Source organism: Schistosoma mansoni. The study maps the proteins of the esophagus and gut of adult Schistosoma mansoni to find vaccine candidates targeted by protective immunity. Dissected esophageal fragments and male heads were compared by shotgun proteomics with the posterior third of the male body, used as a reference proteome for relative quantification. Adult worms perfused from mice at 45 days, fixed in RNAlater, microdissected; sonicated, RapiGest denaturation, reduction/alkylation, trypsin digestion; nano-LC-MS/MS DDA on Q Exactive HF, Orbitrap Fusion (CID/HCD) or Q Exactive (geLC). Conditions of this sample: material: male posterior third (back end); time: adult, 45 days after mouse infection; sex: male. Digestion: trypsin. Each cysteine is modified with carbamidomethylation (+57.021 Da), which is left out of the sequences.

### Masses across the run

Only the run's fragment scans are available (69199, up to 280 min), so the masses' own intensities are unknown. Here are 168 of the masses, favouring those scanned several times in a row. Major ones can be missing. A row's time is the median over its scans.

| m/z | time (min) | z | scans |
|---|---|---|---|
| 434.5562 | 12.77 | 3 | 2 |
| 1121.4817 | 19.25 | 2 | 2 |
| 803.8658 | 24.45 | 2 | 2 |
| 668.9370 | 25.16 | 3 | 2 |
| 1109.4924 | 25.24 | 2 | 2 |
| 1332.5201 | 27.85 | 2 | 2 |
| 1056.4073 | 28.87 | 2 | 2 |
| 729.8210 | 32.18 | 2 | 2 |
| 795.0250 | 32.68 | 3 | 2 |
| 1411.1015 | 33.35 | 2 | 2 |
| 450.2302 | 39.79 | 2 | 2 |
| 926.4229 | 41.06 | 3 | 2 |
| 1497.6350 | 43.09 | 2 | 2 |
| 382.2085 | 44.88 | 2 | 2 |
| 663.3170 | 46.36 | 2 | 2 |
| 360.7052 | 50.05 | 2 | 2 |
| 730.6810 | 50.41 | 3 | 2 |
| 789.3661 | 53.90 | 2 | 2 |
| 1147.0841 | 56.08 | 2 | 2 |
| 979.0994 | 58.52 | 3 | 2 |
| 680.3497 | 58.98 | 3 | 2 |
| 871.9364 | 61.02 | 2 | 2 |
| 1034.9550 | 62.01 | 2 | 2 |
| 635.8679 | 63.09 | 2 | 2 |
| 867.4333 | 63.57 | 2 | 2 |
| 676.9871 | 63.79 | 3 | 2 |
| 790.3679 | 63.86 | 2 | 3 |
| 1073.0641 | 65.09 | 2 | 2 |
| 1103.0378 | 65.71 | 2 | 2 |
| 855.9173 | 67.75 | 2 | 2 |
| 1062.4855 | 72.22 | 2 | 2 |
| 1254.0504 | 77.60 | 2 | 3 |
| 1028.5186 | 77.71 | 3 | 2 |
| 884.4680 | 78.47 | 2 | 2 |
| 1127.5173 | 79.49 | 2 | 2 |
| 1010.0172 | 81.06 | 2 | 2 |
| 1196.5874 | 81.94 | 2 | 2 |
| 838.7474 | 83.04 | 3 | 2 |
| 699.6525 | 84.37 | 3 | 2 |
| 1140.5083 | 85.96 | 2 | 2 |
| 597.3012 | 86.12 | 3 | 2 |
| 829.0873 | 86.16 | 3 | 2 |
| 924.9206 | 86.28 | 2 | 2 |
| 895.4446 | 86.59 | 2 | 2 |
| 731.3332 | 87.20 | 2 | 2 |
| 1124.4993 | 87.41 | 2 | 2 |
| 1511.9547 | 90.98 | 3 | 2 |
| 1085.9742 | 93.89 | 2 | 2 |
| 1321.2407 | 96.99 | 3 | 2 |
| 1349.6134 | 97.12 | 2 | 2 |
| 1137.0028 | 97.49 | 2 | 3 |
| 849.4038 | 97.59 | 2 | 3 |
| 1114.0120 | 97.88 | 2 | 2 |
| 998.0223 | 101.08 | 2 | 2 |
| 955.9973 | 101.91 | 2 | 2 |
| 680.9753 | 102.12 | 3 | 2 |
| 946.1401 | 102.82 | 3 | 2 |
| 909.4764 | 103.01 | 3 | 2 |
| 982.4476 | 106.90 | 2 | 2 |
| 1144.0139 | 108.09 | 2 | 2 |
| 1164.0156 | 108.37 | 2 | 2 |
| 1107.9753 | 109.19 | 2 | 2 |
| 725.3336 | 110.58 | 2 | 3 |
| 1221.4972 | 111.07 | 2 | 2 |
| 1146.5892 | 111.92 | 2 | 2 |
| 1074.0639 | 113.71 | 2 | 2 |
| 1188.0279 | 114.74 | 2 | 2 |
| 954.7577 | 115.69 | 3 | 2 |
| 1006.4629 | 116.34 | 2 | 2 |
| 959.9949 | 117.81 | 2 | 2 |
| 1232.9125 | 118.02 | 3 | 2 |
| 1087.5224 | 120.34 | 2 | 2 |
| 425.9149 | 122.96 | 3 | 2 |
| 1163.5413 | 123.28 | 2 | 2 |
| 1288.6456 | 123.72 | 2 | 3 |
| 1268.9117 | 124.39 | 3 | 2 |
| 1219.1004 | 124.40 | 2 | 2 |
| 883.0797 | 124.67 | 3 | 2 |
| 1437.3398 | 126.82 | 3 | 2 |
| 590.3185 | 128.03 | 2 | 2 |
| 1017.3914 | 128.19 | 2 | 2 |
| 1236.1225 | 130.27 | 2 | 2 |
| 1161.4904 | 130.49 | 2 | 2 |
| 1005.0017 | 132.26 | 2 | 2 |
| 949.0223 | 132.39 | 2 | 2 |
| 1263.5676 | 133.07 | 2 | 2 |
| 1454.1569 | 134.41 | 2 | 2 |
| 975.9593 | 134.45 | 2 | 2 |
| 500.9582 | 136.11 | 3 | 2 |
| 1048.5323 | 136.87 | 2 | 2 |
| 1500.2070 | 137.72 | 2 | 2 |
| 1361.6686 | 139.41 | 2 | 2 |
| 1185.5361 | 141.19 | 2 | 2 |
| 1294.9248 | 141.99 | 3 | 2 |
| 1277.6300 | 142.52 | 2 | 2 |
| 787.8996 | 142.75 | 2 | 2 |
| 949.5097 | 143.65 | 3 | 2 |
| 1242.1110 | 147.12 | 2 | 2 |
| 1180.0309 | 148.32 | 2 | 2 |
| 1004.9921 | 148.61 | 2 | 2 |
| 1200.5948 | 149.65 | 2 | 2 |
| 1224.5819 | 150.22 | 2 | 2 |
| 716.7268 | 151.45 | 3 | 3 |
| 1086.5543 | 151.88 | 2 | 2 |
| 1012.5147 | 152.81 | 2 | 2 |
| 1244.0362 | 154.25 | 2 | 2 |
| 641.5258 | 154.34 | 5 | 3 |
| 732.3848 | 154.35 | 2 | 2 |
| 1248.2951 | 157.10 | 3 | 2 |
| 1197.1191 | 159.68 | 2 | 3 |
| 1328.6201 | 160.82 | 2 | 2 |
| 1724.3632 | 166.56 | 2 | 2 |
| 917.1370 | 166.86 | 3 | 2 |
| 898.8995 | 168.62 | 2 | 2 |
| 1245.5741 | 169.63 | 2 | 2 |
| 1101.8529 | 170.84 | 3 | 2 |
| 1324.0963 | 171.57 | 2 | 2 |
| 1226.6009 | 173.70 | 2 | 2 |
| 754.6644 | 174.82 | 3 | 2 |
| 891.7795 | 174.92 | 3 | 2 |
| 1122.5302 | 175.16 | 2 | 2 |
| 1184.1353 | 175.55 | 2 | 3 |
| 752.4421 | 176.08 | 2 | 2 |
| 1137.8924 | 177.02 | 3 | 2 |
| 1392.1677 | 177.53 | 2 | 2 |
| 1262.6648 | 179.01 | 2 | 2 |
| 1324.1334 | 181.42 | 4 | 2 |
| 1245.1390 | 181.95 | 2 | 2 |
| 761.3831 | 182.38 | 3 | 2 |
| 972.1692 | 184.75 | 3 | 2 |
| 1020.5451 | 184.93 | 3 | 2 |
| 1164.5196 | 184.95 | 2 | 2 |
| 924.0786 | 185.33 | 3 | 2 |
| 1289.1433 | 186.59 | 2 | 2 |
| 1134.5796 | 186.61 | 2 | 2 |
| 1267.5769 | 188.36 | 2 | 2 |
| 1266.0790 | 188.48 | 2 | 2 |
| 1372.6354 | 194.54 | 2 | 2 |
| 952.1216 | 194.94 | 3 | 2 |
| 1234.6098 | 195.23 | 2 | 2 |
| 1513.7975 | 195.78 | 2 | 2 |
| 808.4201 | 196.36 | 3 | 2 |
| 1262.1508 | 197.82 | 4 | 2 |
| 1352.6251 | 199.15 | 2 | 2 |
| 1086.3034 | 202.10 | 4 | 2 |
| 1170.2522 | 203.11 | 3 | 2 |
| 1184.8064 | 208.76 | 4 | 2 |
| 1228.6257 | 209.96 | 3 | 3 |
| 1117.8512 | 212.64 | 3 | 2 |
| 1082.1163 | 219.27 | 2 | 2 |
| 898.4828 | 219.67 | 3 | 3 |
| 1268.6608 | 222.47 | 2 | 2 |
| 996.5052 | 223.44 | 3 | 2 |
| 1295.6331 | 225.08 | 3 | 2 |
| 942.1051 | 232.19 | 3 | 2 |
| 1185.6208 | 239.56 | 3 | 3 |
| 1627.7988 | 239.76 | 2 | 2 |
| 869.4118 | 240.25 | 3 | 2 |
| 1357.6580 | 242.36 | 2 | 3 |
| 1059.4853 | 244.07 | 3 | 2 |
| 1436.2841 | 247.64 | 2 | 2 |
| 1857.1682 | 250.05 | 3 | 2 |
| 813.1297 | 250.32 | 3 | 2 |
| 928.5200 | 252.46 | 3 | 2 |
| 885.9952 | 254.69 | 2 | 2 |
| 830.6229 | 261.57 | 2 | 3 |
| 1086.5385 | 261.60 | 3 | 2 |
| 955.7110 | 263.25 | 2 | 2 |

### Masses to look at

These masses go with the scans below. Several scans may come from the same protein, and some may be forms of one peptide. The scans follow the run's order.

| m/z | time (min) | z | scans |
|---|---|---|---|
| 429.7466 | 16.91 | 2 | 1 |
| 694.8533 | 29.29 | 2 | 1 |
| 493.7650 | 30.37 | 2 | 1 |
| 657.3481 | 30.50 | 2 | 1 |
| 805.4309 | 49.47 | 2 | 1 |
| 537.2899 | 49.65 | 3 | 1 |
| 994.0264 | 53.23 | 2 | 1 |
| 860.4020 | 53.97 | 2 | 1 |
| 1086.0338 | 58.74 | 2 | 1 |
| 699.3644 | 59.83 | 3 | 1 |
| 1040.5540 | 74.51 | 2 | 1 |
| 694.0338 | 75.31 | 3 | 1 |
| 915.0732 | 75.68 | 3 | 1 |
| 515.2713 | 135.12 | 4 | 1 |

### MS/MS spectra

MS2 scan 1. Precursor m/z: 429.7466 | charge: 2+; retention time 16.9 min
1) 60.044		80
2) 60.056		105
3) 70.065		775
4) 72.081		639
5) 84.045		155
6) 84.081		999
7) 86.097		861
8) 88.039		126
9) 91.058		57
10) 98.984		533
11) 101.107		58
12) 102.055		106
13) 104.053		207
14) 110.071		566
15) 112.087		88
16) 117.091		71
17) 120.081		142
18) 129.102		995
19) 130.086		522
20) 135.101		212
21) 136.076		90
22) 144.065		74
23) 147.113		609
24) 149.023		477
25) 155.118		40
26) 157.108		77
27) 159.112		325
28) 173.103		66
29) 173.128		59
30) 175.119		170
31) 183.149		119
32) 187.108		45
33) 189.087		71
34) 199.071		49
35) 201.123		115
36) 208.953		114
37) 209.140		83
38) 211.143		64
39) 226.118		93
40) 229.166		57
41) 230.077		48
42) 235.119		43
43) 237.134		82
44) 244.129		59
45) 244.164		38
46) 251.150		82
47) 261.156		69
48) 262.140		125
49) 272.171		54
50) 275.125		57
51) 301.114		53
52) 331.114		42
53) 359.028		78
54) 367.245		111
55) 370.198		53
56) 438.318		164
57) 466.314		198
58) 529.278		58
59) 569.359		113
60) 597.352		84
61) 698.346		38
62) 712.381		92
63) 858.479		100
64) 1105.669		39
Candidates, best first:
  RPLVMDK - high
Source protein: Putative far upstream (Fuse) binding protein (G4VQS9)
Fragment ions: imm K-NH3 (84.081), y1-H2O (129.102), imm L/I (86.097), imm P (70.065), imm V (72.081), y1 (147.113), y1-NH3 (130.086), imm M (104.053), b4 (466.314), a4 (438.318), imm D (88.039), y2 (262.140), a5 (569.359), b3 (367.245), b6 (712.381), imm R-NH3 (112.087), b5 (597.352), b2-NH3 (237.134), y2-H2O (244.129), imm K (101.107)

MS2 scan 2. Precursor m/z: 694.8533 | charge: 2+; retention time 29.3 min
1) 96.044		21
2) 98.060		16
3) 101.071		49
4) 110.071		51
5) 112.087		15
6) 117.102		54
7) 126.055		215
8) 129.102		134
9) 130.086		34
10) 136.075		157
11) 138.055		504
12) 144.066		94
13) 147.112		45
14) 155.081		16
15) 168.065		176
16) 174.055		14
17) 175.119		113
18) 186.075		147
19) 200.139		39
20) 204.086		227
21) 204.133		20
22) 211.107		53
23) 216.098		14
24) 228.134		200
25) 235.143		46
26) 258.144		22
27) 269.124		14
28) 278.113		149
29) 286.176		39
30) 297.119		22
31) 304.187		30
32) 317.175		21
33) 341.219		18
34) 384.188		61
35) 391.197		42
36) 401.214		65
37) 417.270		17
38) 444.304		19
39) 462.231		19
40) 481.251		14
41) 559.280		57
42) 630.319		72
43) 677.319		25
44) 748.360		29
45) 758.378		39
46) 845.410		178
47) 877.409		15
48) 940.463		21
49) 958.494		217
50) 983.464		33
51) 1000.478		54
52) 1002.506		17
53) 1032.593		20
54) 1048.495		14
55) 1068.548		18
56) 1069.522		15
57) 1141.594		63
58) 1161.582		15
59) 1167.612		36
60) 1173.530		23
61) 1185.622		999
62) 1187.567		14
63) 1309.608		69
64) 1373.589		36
Candidates, best first:
  VQISQAGTPER + O-linked sugar of composition HexNAc1 (+203.079 Da) (site open) - fairly high
Source protein: Putative far upstream (Fuse) binding protein (G4VQS9)
Fragment ions: Y0 (1185.622), oxonium HexNAc fragment (138.055), oxonium HexNAc (204.086), y9 (958.494), b2 (228.134), y8 (845.410), oxonium HexNAc-2H2O (168.065), oxonium HexNAc-H2O (186.075), y1 (175.119), oxonium HexNAc fragment (144.066), y6 (630.319), y3 (401.214), y3-NH3 (384.188), y5 (559.280), b2-NH3 (211.107), imm Q (101.071), a2 (200.139), y7 (758.378), y10-H2O (1068.548), b3 (341.219), imm R-NH3 (112.087), y10-NH3 (1069.522), int. SQ (216.098)

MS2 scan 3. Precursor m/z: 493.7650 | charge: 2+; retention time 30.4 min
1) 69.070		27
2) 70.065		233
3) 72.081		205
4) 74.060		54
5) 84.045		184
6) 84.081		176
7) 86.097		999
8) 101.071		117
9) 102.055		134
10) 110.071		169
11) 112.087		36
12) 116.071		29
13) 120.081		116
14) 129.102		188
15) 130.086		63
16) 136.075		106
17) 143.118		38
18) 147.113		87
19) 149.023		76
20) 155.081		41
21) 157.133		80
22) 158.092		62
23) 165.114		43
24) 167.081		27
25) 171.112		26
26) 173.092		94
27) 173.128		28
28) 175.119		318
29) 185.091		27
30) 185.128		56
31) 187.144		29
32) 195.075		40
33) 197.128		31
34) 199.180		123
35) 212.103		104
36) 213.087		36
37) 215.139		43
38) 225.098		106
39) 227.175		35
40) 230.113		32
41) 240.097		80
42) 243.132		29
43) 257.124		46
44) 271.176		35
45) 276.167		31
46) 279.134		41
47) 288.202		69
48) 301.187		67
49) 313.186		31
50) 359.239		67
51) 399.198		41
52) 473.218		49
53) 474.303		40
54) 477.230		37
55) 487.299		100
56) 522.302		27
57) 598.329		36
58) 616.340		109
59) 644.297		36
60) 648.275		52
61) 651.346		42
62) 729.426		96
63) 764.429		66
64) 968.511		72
Candidates, best first:
  QEIEQAIR - high
Source protein: Putative far upstream (Fuse) binding protein (G4VQS9)
Fragment ions: imm L/I (86.097), y1 (175.119), imm E-H2O (84.045), imm E (102.055), a1 (101.071), y5 (616.340), y4 (487.299), y6 (729.426), b2-H2O (240.097), y2 (288.202), y3 (359.239), y1-NH3 (158.092), y5-H2O (598.329), imm R-NH3 (112.087), y2-NH3 (271.176), a2 (230.113), int. QAI (313.186)

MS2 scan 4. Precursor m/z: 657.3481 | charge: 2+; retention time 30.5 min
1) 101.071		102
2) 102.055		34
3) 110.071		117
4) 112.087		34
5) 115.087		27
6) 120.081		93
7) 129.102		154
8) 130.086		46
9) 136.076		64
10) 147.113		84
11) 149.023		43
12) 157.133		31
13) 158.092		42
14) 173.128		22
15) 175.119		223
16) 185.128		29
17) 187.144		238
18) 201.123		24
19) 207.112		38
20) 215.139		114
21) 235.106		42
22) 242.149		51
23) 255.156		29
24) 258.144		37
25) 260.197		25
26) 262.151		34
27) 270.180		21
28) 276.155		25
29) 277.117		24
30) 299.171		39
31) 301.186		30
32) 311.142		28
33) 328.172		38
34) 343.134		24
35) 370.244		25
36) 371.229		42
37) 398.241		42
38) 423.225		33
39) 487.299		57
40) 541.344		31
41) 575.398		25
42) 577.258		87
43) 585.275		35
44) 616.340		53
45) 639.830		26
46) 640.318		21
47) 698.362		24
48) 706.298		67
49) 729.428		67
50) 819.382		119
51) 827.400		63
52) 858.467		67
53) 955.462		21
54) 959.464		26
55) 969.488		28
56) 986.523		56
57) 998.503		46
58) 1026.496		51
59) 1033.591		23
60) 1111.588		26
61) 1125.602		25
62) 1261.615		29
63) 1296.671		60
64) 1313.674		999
Relative to scan 3, the neutral mass is about 327.17 Da heavier. Recurring here: scan 3's y1, y4, y5 and y6.
Candidates, best first:
  GNRQEIEQAIR - high
Source protein: Putative far upstream (Fuse) binding protein (G4VQS9)
Fragment ions: y1 (175.119), imm Q (101.071), y6 (729.428), y7 (858.467), b7 (827.400), y4 (487.299), y8 (986.523), y5 (616.340), b9 (1026.496), a9 (998.503), y1-NH3 (158.092), b3 (328.172), b5 (585.275), imm R-NH3 (112.087), imm E (102.055), y8-NH3 (969.488), b3-NH3 (311.142), y9-NH3 (1125.602), b6 (698.362), b8 (955.462)

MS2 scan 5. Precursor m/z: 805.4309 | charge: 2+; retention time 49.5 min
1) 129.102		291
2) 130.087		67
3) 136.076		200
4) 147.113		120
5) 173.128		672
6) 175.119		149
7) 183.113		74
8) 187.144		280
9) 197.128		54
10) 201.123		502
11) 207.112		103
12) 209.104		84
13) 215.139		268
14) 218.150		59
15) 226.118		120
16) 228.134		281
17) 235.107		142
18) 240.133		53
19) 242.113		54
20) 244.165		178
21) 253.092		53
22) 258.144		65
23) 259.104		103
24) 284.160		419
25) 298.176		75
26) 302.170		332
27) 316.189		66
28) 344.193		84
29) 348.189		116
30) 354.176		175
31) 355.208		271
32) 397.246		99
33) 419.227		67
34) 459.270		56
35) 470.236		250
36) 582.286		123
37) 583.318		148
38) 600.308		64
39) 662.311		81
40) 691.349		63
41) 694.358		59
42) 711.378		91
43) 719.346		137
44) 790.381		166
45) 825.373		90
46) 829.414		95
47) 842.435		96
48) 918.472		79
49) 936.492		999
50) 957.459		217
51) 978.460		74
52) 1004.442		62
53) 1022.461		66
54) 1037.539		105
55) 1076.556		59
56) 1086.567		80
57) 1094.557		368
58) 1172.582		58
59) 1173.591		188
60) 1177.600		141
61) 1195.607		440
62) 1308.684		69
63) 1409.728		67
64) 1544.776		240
Candidates, best first:
  TVTLTGTPQQIDHAK - high
Source protein: Putative far upstream (Fuse) binding protein (G4VQS9)
Fragment ions: y8 (936.492), a2 (173.128), b2 (201.123), y11 (1195.607), b3-H2O (284.160), y10 (1094.557), b3 (302.170), y1-H2O (129.102), int. TL-CO (187.144), y3 (355.208), int. TL (215.139), y4 (470.236), int. PQQ (354.176), y5 (583.318), y11-H2O (1177.600), int. PQQIDH (719.346), int. PQQID (582.286), int. PQ (226.118), y1 (147.113), y9 (1037.539), b4-H2O (397.246), y6 (711.378), int. HA (209.104), y8-H2O (918.472), int. TLT-H2O (298.176), b2-H2O (183.113), y12 (1308.684), y13 (1409.728), y1-NH3 (130.087), int. TLT (316.189), y6-NH3 (694.358), y2 (218.150), y10-H2O (1076.556), int. TL-H2O (197.128), int. DH (253.092)

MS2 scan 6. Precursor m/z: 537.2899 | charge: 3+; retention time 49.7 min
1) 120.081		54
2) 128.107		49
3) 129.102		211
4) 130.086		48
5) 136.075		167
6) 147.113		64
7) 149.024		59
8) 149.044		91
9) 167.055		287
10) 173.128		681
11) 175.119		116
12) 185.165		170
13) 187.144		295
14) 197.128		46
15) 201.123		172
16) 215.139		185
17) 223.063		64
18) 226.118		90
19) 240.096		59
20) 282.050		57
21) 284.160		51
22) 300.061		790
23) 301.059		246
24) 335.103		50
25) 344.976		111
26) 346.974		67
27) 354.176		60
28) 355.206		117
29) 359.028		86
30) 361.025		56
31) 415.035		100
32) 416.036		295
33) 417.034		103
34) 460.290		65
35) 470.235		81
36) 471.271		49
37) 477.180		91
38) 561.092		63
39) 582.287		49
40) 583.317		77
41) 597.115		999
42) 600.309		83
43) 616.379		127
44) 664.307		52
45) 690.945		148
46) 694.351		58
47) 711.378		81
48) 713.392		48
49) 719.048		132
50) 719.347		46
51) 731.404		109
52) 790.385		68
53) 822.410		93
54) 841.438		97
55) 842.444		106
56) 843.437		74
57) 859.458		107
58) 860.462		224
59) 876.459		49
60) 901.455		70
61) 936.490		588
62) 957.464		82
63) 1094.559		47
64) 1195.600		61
The same neutral mass as scan 5, at another charge and at about the same time. Shared peaks include that scan's y1, y3, y4, y5, y6, y8, y10 and y11.
Candidates, best first:
  TVTLTGTPQQIDHAK - high
Source protein: Putative far upstream (Fuse) binding protein (G4VQS9)
Fragment ions: a2 (173.128), y8 (936.490), y1-H2O (129.102), b2 (201.123), y3 (355.206), y7-NH3 (822.410), y4 (470.235), y6 (711.378), y5 (583.317), y1 (147.113), y11 (1195.600), int. PQQ (354.176), y6-NH3 (694.351), b3-H2O (284.160), int. PQQID (582.287), y1-NH3 (130.086), y10 (1094.559), int. PQQIDH (719.347)

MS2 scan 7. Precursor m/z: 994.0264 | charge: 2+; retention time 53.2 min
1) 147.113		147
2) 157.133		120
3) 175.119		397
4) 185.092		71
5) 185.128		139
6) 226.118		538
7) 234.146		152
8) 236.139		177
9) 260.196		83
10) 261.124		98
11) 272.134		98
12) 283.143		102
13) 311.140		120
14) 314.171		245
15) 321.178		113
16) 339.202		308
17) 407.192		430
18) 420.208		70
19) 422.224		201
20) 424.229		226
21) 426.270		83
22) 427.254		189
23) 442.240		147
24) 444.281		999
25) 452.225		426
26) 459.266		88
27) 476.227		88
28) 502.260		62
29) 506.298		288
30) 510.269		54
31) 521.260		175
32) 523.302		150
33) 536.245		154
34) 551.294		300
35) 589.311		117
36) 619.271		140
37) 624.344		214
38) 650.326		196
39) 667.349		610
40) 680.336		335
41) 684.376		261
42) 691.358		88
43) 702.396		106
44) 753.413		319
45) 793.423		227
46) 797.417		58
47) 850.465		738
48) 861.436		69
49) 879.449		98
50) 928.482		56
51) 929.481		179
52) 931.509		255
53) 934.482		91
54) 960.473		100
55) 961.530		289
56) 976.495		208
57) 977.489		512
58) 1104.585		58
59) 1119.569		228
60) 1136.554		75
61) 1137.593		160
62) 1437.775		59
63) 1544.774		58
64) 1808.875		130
Candidates, best first:
  VSGAHVEISKEPPPDPSIK - high
Source protein: Putative far upstream (Fuse) binding protein (G4VQS9)
Fragment ions: y4 (444.281), y8 (850.465), b3-H2O (226.118), int. PPPD (407.192), b5 (452.225), b7 (680.336), y7 (753.413), b6 (551.294), b11-H2O (1119.569), b8 (793.423), a5 (424.229), y4-NH3 (427.254), b11 (1137.593), a6 (523.302), y1 (147.113), y11-NH3²⁺ (589.311), y4-H2O (426.270), y2 (260.196)

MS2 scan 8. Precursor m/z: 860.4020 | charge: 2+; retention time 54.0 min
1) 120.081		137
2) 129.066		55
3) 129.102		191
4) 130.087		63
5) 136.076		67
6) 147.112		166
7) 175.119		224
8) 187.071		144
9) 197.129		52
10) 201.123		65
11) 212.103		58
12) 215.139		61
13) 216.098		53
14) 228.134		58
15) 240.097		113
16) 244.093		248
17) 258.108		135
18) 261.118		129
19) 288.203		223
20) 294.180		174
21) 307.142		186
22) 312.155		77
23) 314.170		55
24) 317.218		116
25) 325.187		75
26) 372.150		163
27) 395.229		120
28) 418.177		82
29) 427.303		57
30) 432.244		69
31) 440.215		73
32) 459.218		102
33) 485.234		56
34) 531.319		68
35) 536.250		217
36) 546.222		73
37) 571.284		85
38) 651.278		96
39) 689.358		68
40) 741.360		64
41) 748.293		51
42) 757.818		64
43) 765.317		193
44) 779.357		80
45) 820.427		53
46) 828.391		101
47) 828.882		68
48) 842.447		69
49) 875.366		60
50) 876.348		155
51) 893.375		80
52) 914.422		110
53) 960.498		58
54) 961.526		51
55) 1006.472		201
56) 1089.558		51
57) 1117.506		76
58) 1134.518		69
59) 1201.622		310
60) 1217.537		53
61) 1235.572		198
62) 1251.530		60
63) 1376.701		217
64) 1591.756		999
Candidates, best first:
  GGEQITQLQNDTQCK - high
Source protein: Putative far upstream (Fuse) binding protein (G4VQS9)
Fragment ions: b3 (244.093), y4 (536.250), y10 (1235.572), y6 (765.317), y1-H2O (129.102), y2 (307.142), y1 (147.112), b4 (372.150), y7-NH3 (876.348), y5 (651.278), y3-NH3 (418.177), y7 (893.375), y9 (1134.518), y1-NH3 (130.087), y7-H2O (875.366), b5 (485.234), a3 (216.098), y6-NH3 (748.293)

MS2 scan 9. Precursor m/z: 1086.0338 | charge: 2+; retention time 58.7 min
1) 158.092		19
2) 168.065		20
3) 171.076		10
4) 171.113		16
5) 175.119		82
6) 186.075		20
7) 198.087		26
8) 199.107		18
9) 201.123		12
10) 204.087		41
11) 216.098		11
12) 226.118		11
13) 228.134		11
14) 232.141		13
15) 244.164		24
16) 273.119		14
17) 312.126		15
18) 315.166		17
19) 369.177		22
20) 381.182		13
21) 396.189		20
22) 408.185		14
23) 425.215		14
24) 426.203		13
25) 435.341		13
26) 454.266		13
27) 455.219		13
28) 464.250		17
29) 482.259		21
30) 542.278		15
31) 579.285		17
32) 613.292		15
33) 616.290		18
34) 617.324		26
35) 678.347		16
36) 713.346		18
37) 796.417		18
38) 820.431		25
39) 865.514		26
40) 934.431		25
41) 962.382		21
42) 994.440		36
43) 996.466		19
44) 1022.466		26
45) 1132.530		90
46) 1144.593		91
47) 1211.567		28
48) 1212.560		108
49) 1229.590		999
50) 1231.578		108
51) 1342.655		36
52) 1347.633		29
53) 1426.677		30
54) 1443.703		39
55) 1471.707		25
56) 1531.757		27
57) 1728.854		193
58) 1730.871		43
Candidates, best first:
  LGGSQPTSTLPPTSNNNSVGSR - fairly high
Source protein: Putative far upstream (Fuse) binding protein (G4VQS9)
Fragment ions: y12 (1229.590), y17 (1728.854), y12-NH3 (1212.560), y11 (1132.530), y1 (175.119), y14 (1443.703), y13 (1342.655), y14-NH3 (1426.677), y12-H2O (1211.567), int. SQ-H2O (198.087), y9 (934.431), y1-NH3 (158.092), int. PT (199.107), y14-H2O²⁺ (713.346), b4 (315.166), b2 (171.113), b5-H2O (425.215), int. GSQ (273.119), b5-NH3 (426.203), int. QP (226.118), b3 (228.134), int. SQ (216.098)

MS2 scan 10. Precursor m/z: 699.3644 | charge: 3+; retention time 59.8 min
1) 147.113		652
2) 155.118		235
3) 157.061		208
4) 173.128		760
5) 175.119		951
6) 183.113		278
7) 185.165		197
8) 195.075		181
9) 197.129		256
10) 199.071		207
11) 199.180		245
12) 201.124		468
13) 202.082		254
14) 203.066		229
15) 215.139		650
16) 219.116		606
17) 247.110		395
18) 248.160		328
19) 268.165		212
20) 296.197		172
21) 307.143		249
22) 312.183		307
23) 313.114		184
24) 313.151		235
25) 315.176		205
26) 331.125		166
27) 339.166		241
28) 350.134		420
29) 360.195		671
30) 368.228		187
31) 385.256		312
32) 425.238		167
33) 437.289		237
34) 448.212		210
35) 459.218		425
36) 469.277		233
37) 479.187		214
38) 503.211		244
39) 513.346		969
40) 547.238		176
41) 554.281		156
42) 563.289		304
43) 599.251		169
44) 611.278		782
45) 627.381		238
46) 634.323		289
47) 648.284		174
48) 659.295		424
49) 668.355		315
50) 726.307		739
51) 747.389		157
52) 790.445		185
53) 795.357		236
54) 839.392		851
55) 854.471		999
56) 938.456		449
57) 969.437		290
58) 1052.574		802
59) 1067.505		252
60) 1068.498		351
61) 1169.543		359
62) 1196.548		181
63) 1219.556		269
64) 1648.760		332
Candidates, best first:
  M[Oxidation]VLIQQSNNPTPEDKPLR - fairly high
Source protein: Putative far upstream (Fuse) binding protein (G4VQS9)
Fragment ions: y7 (854.471), y4 (513.346), y1 (175.119), y9 (1052.574), b3 (360.195), a2 (219.116), b2 (247.110), y3 (385.256), b2-CH4SO (183.113), int. NPT (313.151), y3-NH3 (368.228), b3-CH4SO (296.197)

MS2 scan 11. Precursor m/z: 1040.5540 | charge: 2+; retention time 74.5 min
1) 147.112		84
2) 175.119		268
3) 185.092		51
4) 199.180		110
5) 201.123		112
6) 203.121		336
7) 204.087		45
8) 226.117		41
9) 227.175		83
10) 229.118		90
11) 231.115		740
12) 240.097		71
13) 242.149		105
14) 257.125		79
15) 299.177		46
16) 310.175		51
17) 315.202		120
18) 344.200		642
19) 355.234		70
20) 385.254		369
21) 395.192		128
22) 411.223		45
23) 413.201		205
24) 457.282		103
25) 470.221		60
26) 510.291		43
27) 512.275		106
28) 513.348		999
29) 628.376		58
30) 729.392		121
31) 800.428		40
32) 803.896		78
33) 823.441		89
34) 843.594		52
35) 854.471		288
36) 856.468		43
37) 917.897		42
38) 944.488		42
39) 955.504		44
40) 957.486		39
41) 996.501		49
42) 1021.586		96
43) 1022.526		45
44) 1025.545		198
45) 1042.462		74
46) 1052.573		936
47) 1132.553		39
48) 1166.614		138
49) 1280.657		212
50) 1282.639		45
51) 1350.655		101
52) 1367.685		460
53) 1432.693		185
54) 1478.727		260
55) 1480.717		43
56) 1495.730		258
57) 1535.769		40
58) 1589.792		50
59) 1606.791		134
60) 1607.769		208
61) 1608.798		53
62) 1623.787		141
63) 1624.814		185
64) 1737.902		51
Relative to scan 10, this peptide measures about 15.98 Da lighter. The peaks in common include scan 10's y1, y3, y4, y7 and y9.
Candidates, best first:
  MVLIQQSNNPTPEDKPLR - fairly high
Source protein: Putative far upstream (Fuse) binding protein (G4VQS9)
Fragment ions: y4 (513.348), y9 (1052.573), b2 (231.115), b3 (344.200), y12 (1367.685), y3 (385.254), a2 (203.121), y7 (854.471), y1 (175.119), y13-NH3 (1478.727), y13 (1495.730), y11 (1280.657), y14 (1623.787), y10 (1166.614), y14-NH3 (1606.791), int. LI-CO (199.180), int. IQ (242.149), b4 (457.282), y12-NH3 (1350.655), int. LI (227.175), int. QQ (257.125), y14-NH3²⁺ (803.896), int. LIQ (355.234), int. PEDK (470.221), y5 (628.376), y8 (955.504), b17-H2O²⁺ (944.488), b7 (800.428)

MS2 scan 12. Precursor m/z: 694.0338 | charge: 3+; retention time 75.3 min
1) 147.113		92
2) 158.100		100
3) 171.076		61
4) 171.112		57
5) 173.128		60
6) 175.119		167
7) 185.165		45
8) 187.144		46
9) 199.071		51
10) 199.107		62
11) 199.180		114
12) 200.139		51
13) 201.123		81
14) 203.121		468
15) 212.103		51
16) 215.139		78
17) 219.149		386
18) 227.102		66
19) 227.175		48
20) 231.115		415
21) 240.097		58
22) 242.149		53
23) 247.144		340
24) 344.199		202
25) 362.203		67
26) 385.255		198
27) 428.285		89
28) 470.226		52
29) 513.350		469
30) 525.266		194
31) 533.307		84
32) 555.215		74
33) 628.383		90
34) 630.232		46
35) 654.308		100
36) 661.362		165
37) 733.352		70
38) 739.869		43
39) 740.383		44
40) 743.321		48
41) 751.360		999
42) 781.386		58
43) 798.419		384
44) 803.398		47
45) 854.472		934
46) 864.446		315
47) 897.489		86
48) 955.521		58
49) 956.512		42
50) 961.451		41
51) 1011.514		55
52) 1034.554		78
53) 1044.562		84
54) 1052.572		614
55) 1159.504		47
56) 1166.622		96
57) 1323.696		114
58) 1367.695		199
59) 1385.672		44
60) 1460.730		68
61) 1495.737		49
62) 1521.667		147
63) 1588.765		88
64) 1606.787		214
The same neutral mass as scan 11, in a different charge state. The peaks in common include that scan's y4, y5, y7, y8, y9, y10, y12 and y13.
Candidates, best first:
  MVLIQQSNNPTPEDKPLR - high
Source protein: Putative far upstream (Fuse) binding protein (G4VQS9)
Fragment ions: y7 (854.472), y9 (1052.572), y4 (513.350), a2 (203.121), b2 (231.115), y14-NH3 (1606.787), b3 (344.199), y12 (1367.695), y3 (385.255), y1 (175.119), int. LI-CO (199.180), y10 (1166.622), y5 (628.383), y9-H2O (1034.554), int. PE (227.102), int. PT (199.107), y8 (955.521), int. PT-CO (171.112), int. IQ (242.149), int. PEDK (470.226), int. NP (212.103), y13 (1495.737), int. LI (227.175), y14-H2O²⁺ (803.398), y6-NH3 (740.383), y13-NH3²⁺ (739.869)

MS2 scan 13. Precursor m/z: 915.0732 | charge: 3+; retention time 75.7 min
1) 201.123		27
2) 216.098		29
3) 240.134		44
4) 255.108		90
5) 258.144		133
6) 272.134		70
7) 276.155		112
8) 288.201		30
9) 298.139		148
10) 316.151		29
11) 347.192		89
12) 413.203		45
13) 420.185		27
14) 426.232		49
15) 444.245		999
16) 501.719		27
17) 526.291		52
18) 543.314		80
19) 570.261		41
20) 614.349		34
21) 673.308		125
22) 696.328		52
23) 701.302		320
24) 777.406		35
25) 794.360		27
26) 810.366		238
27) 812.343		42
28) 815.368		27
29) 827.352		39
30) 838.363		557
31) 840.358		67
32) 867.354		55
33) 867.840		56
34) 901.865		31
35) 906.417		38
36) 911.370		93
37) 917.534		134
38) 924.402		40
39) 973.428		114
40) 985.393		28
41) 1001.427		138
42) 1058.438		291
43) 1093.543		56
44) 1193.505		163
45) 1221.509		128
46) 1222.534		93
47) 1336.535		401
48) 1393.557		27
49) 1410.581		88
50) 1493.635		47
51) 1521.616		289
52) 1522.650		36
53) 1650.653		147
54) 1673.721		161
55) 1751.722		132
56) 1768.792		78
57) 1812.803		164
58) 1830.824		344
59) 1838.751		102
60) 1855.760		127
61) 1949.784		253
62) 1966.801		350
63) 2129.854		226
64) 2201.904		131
Candidates, best first:
  DRPGGSMHYGYDGQETSQYAVPAEK - high
Source protein: Putative far upstream (Fuse) binding protein (G4VQS9)
Fragment ions: y4 (444.245), b8 (838.363), b12 (1336.535), b18 (1966.801), b7 (701.302), b10 (1058.438), b14 (1521.616), b18-NH3 (1949.784), a8 (810.366), b19 (2129.854), int. PAE (298.139), b15 (1650.653), b9 (1001.427), y2-H2O (258.144), b16 (1751.722), b11 (1221.509), a7 (673.308), a9 (973.428), y2 (276.155), b17 (1838.751), b17-NH3²⁺ (911.370), b2-NH3 (255.108), y3 (347.192), y5 (543.314), b2 (272.134), b16-NH3²⁺ (867.840), y10 (1093.543), b16-H2O²⁺ (867.354), y5-NH3 (526.291), y4-H2O (426.232), b6 (570.261), y7 (777.406), y6 (614.349), int. SQ (216.098), b13 (1393.557)

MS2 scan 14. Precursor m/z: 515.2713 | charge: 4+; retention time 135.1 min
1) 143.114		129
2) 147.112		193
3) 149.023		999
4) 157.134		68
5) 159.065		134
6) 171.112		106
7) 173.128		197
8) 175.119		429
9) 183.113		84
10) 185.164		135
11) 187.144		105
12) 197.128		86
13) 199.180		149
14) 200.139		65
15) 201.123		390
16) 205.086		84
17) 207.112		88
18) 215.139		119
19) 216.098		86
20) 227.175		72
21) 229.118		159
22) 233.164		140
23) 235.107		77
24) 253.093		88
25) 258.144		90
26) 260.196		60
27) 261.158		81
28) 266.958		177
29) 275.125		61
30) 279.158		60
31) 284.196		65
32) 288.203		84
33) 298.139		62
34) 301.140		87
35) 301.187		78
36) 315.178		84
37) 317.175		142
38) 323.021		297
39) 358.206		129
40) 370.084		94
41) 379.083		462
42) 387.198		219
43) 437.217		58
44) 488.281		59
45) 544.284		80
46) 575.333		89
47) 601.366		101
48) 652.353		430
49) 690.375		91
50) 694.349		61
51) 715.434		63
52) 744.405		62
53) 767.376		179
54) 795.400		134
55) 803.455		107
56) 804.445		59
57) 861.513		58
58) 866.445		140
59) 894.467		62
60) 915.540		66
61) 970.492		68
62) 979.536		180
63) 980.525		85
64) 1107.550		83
Candidates, best first:
  IDSFVM[Oxidation]SLGILVDHKPDR - fairly high
Source protein: MIF4G domain-containing protein (G4VTK4)
Fragment ions: y5 (652.353), y1 (175.119), a2 (201.123), y3 (387.198), y8 (979.536), y6 (767.376), b2 (229.118), y7 (866.445), int. SLG (258.144), b5-H2O (544.284), int. LGI (284.196), b3-H2O (298.139)

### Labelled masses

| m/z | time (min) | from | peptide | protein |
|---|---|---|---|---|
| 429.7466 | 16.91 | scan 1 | RPLVMDK | Putative far upstream (Fuse) binding protein (G4VQS9) |
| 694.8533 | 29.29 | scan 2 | VQISQAGTPER plus O-linked sugar of composition HexNAc1 (+203.079 Da), site not determined | Putative far upstream (Fuse) binding protein (G4VQS9) |
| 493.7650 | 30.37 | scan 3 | QEIEQAIR | Putative far upstream (Fuse) binding protein (G4VQS9) |
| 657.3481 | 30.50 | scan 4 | GNRQEIEQAIR | Putative far upstream (Fuse) binding protein (G4VQS9) |
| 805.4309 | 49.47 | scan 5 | TVTLTGTPQQIDHAK | Putative far upstream (Fuse) binding protein (G4VQS9) |
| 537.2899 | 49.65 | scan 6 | TVTLTGTPQQIDHAK | Putative far upstream (Fuse) binding protein (G4VQS9) |
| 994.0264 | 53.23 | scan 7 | VSGAHVEISKEPPPDPSIK | Putative far upstream (Fuse) binding protein (G4VQS9) |
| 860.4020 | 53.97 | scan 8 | GGEQITQLQNDTQCK | Putative far upstream (Fuse) binding protein (G4VQS9) |
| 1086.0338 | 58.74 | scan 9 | LGGSQPTSTLPPTSNNNSVGSR | Putative far upstream (Fuse) binding protein (G4VQS9) |
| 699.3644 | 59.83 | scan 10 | M[Oxidation]VLIQQSNNPTPEDKPLR | Putative far upstream (Fuse) binding protein (G4VQS9) |
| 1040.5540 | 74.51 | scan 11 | MVLIQQSNNPTPEDKPLR | Putative far upstream (Fuse) binding protein (G4VQS9) |
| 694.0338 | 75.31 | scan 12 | MVLIQQSNNPTPEDKPLR | Putative far upstream (Fuse) binding protein (G4VQS9) |
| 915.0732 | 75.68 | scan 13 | DRPGGSMHYGYDGQETSQYAVPAEK | Putative far upstream (Fuse) binding protein (G4VQS9) |
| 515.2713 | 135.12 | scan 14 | IDSFVM[Oxidation]SLGILVDHKPDR | MIF4G domain-containing protein (G4VTK4) |

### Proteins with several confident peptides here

- Scans 1, 2, 3, 4, 5, 6, 7, 8, 9, 10, 11, 12 and 13: 10 peptides of Putative far upstream (Fuse) binding protein (G4VQS9). These scans cover residues 55-61, 76-97, 117-157, 218-235, 258-282, 300-318 and 324-334 of its 530 residues.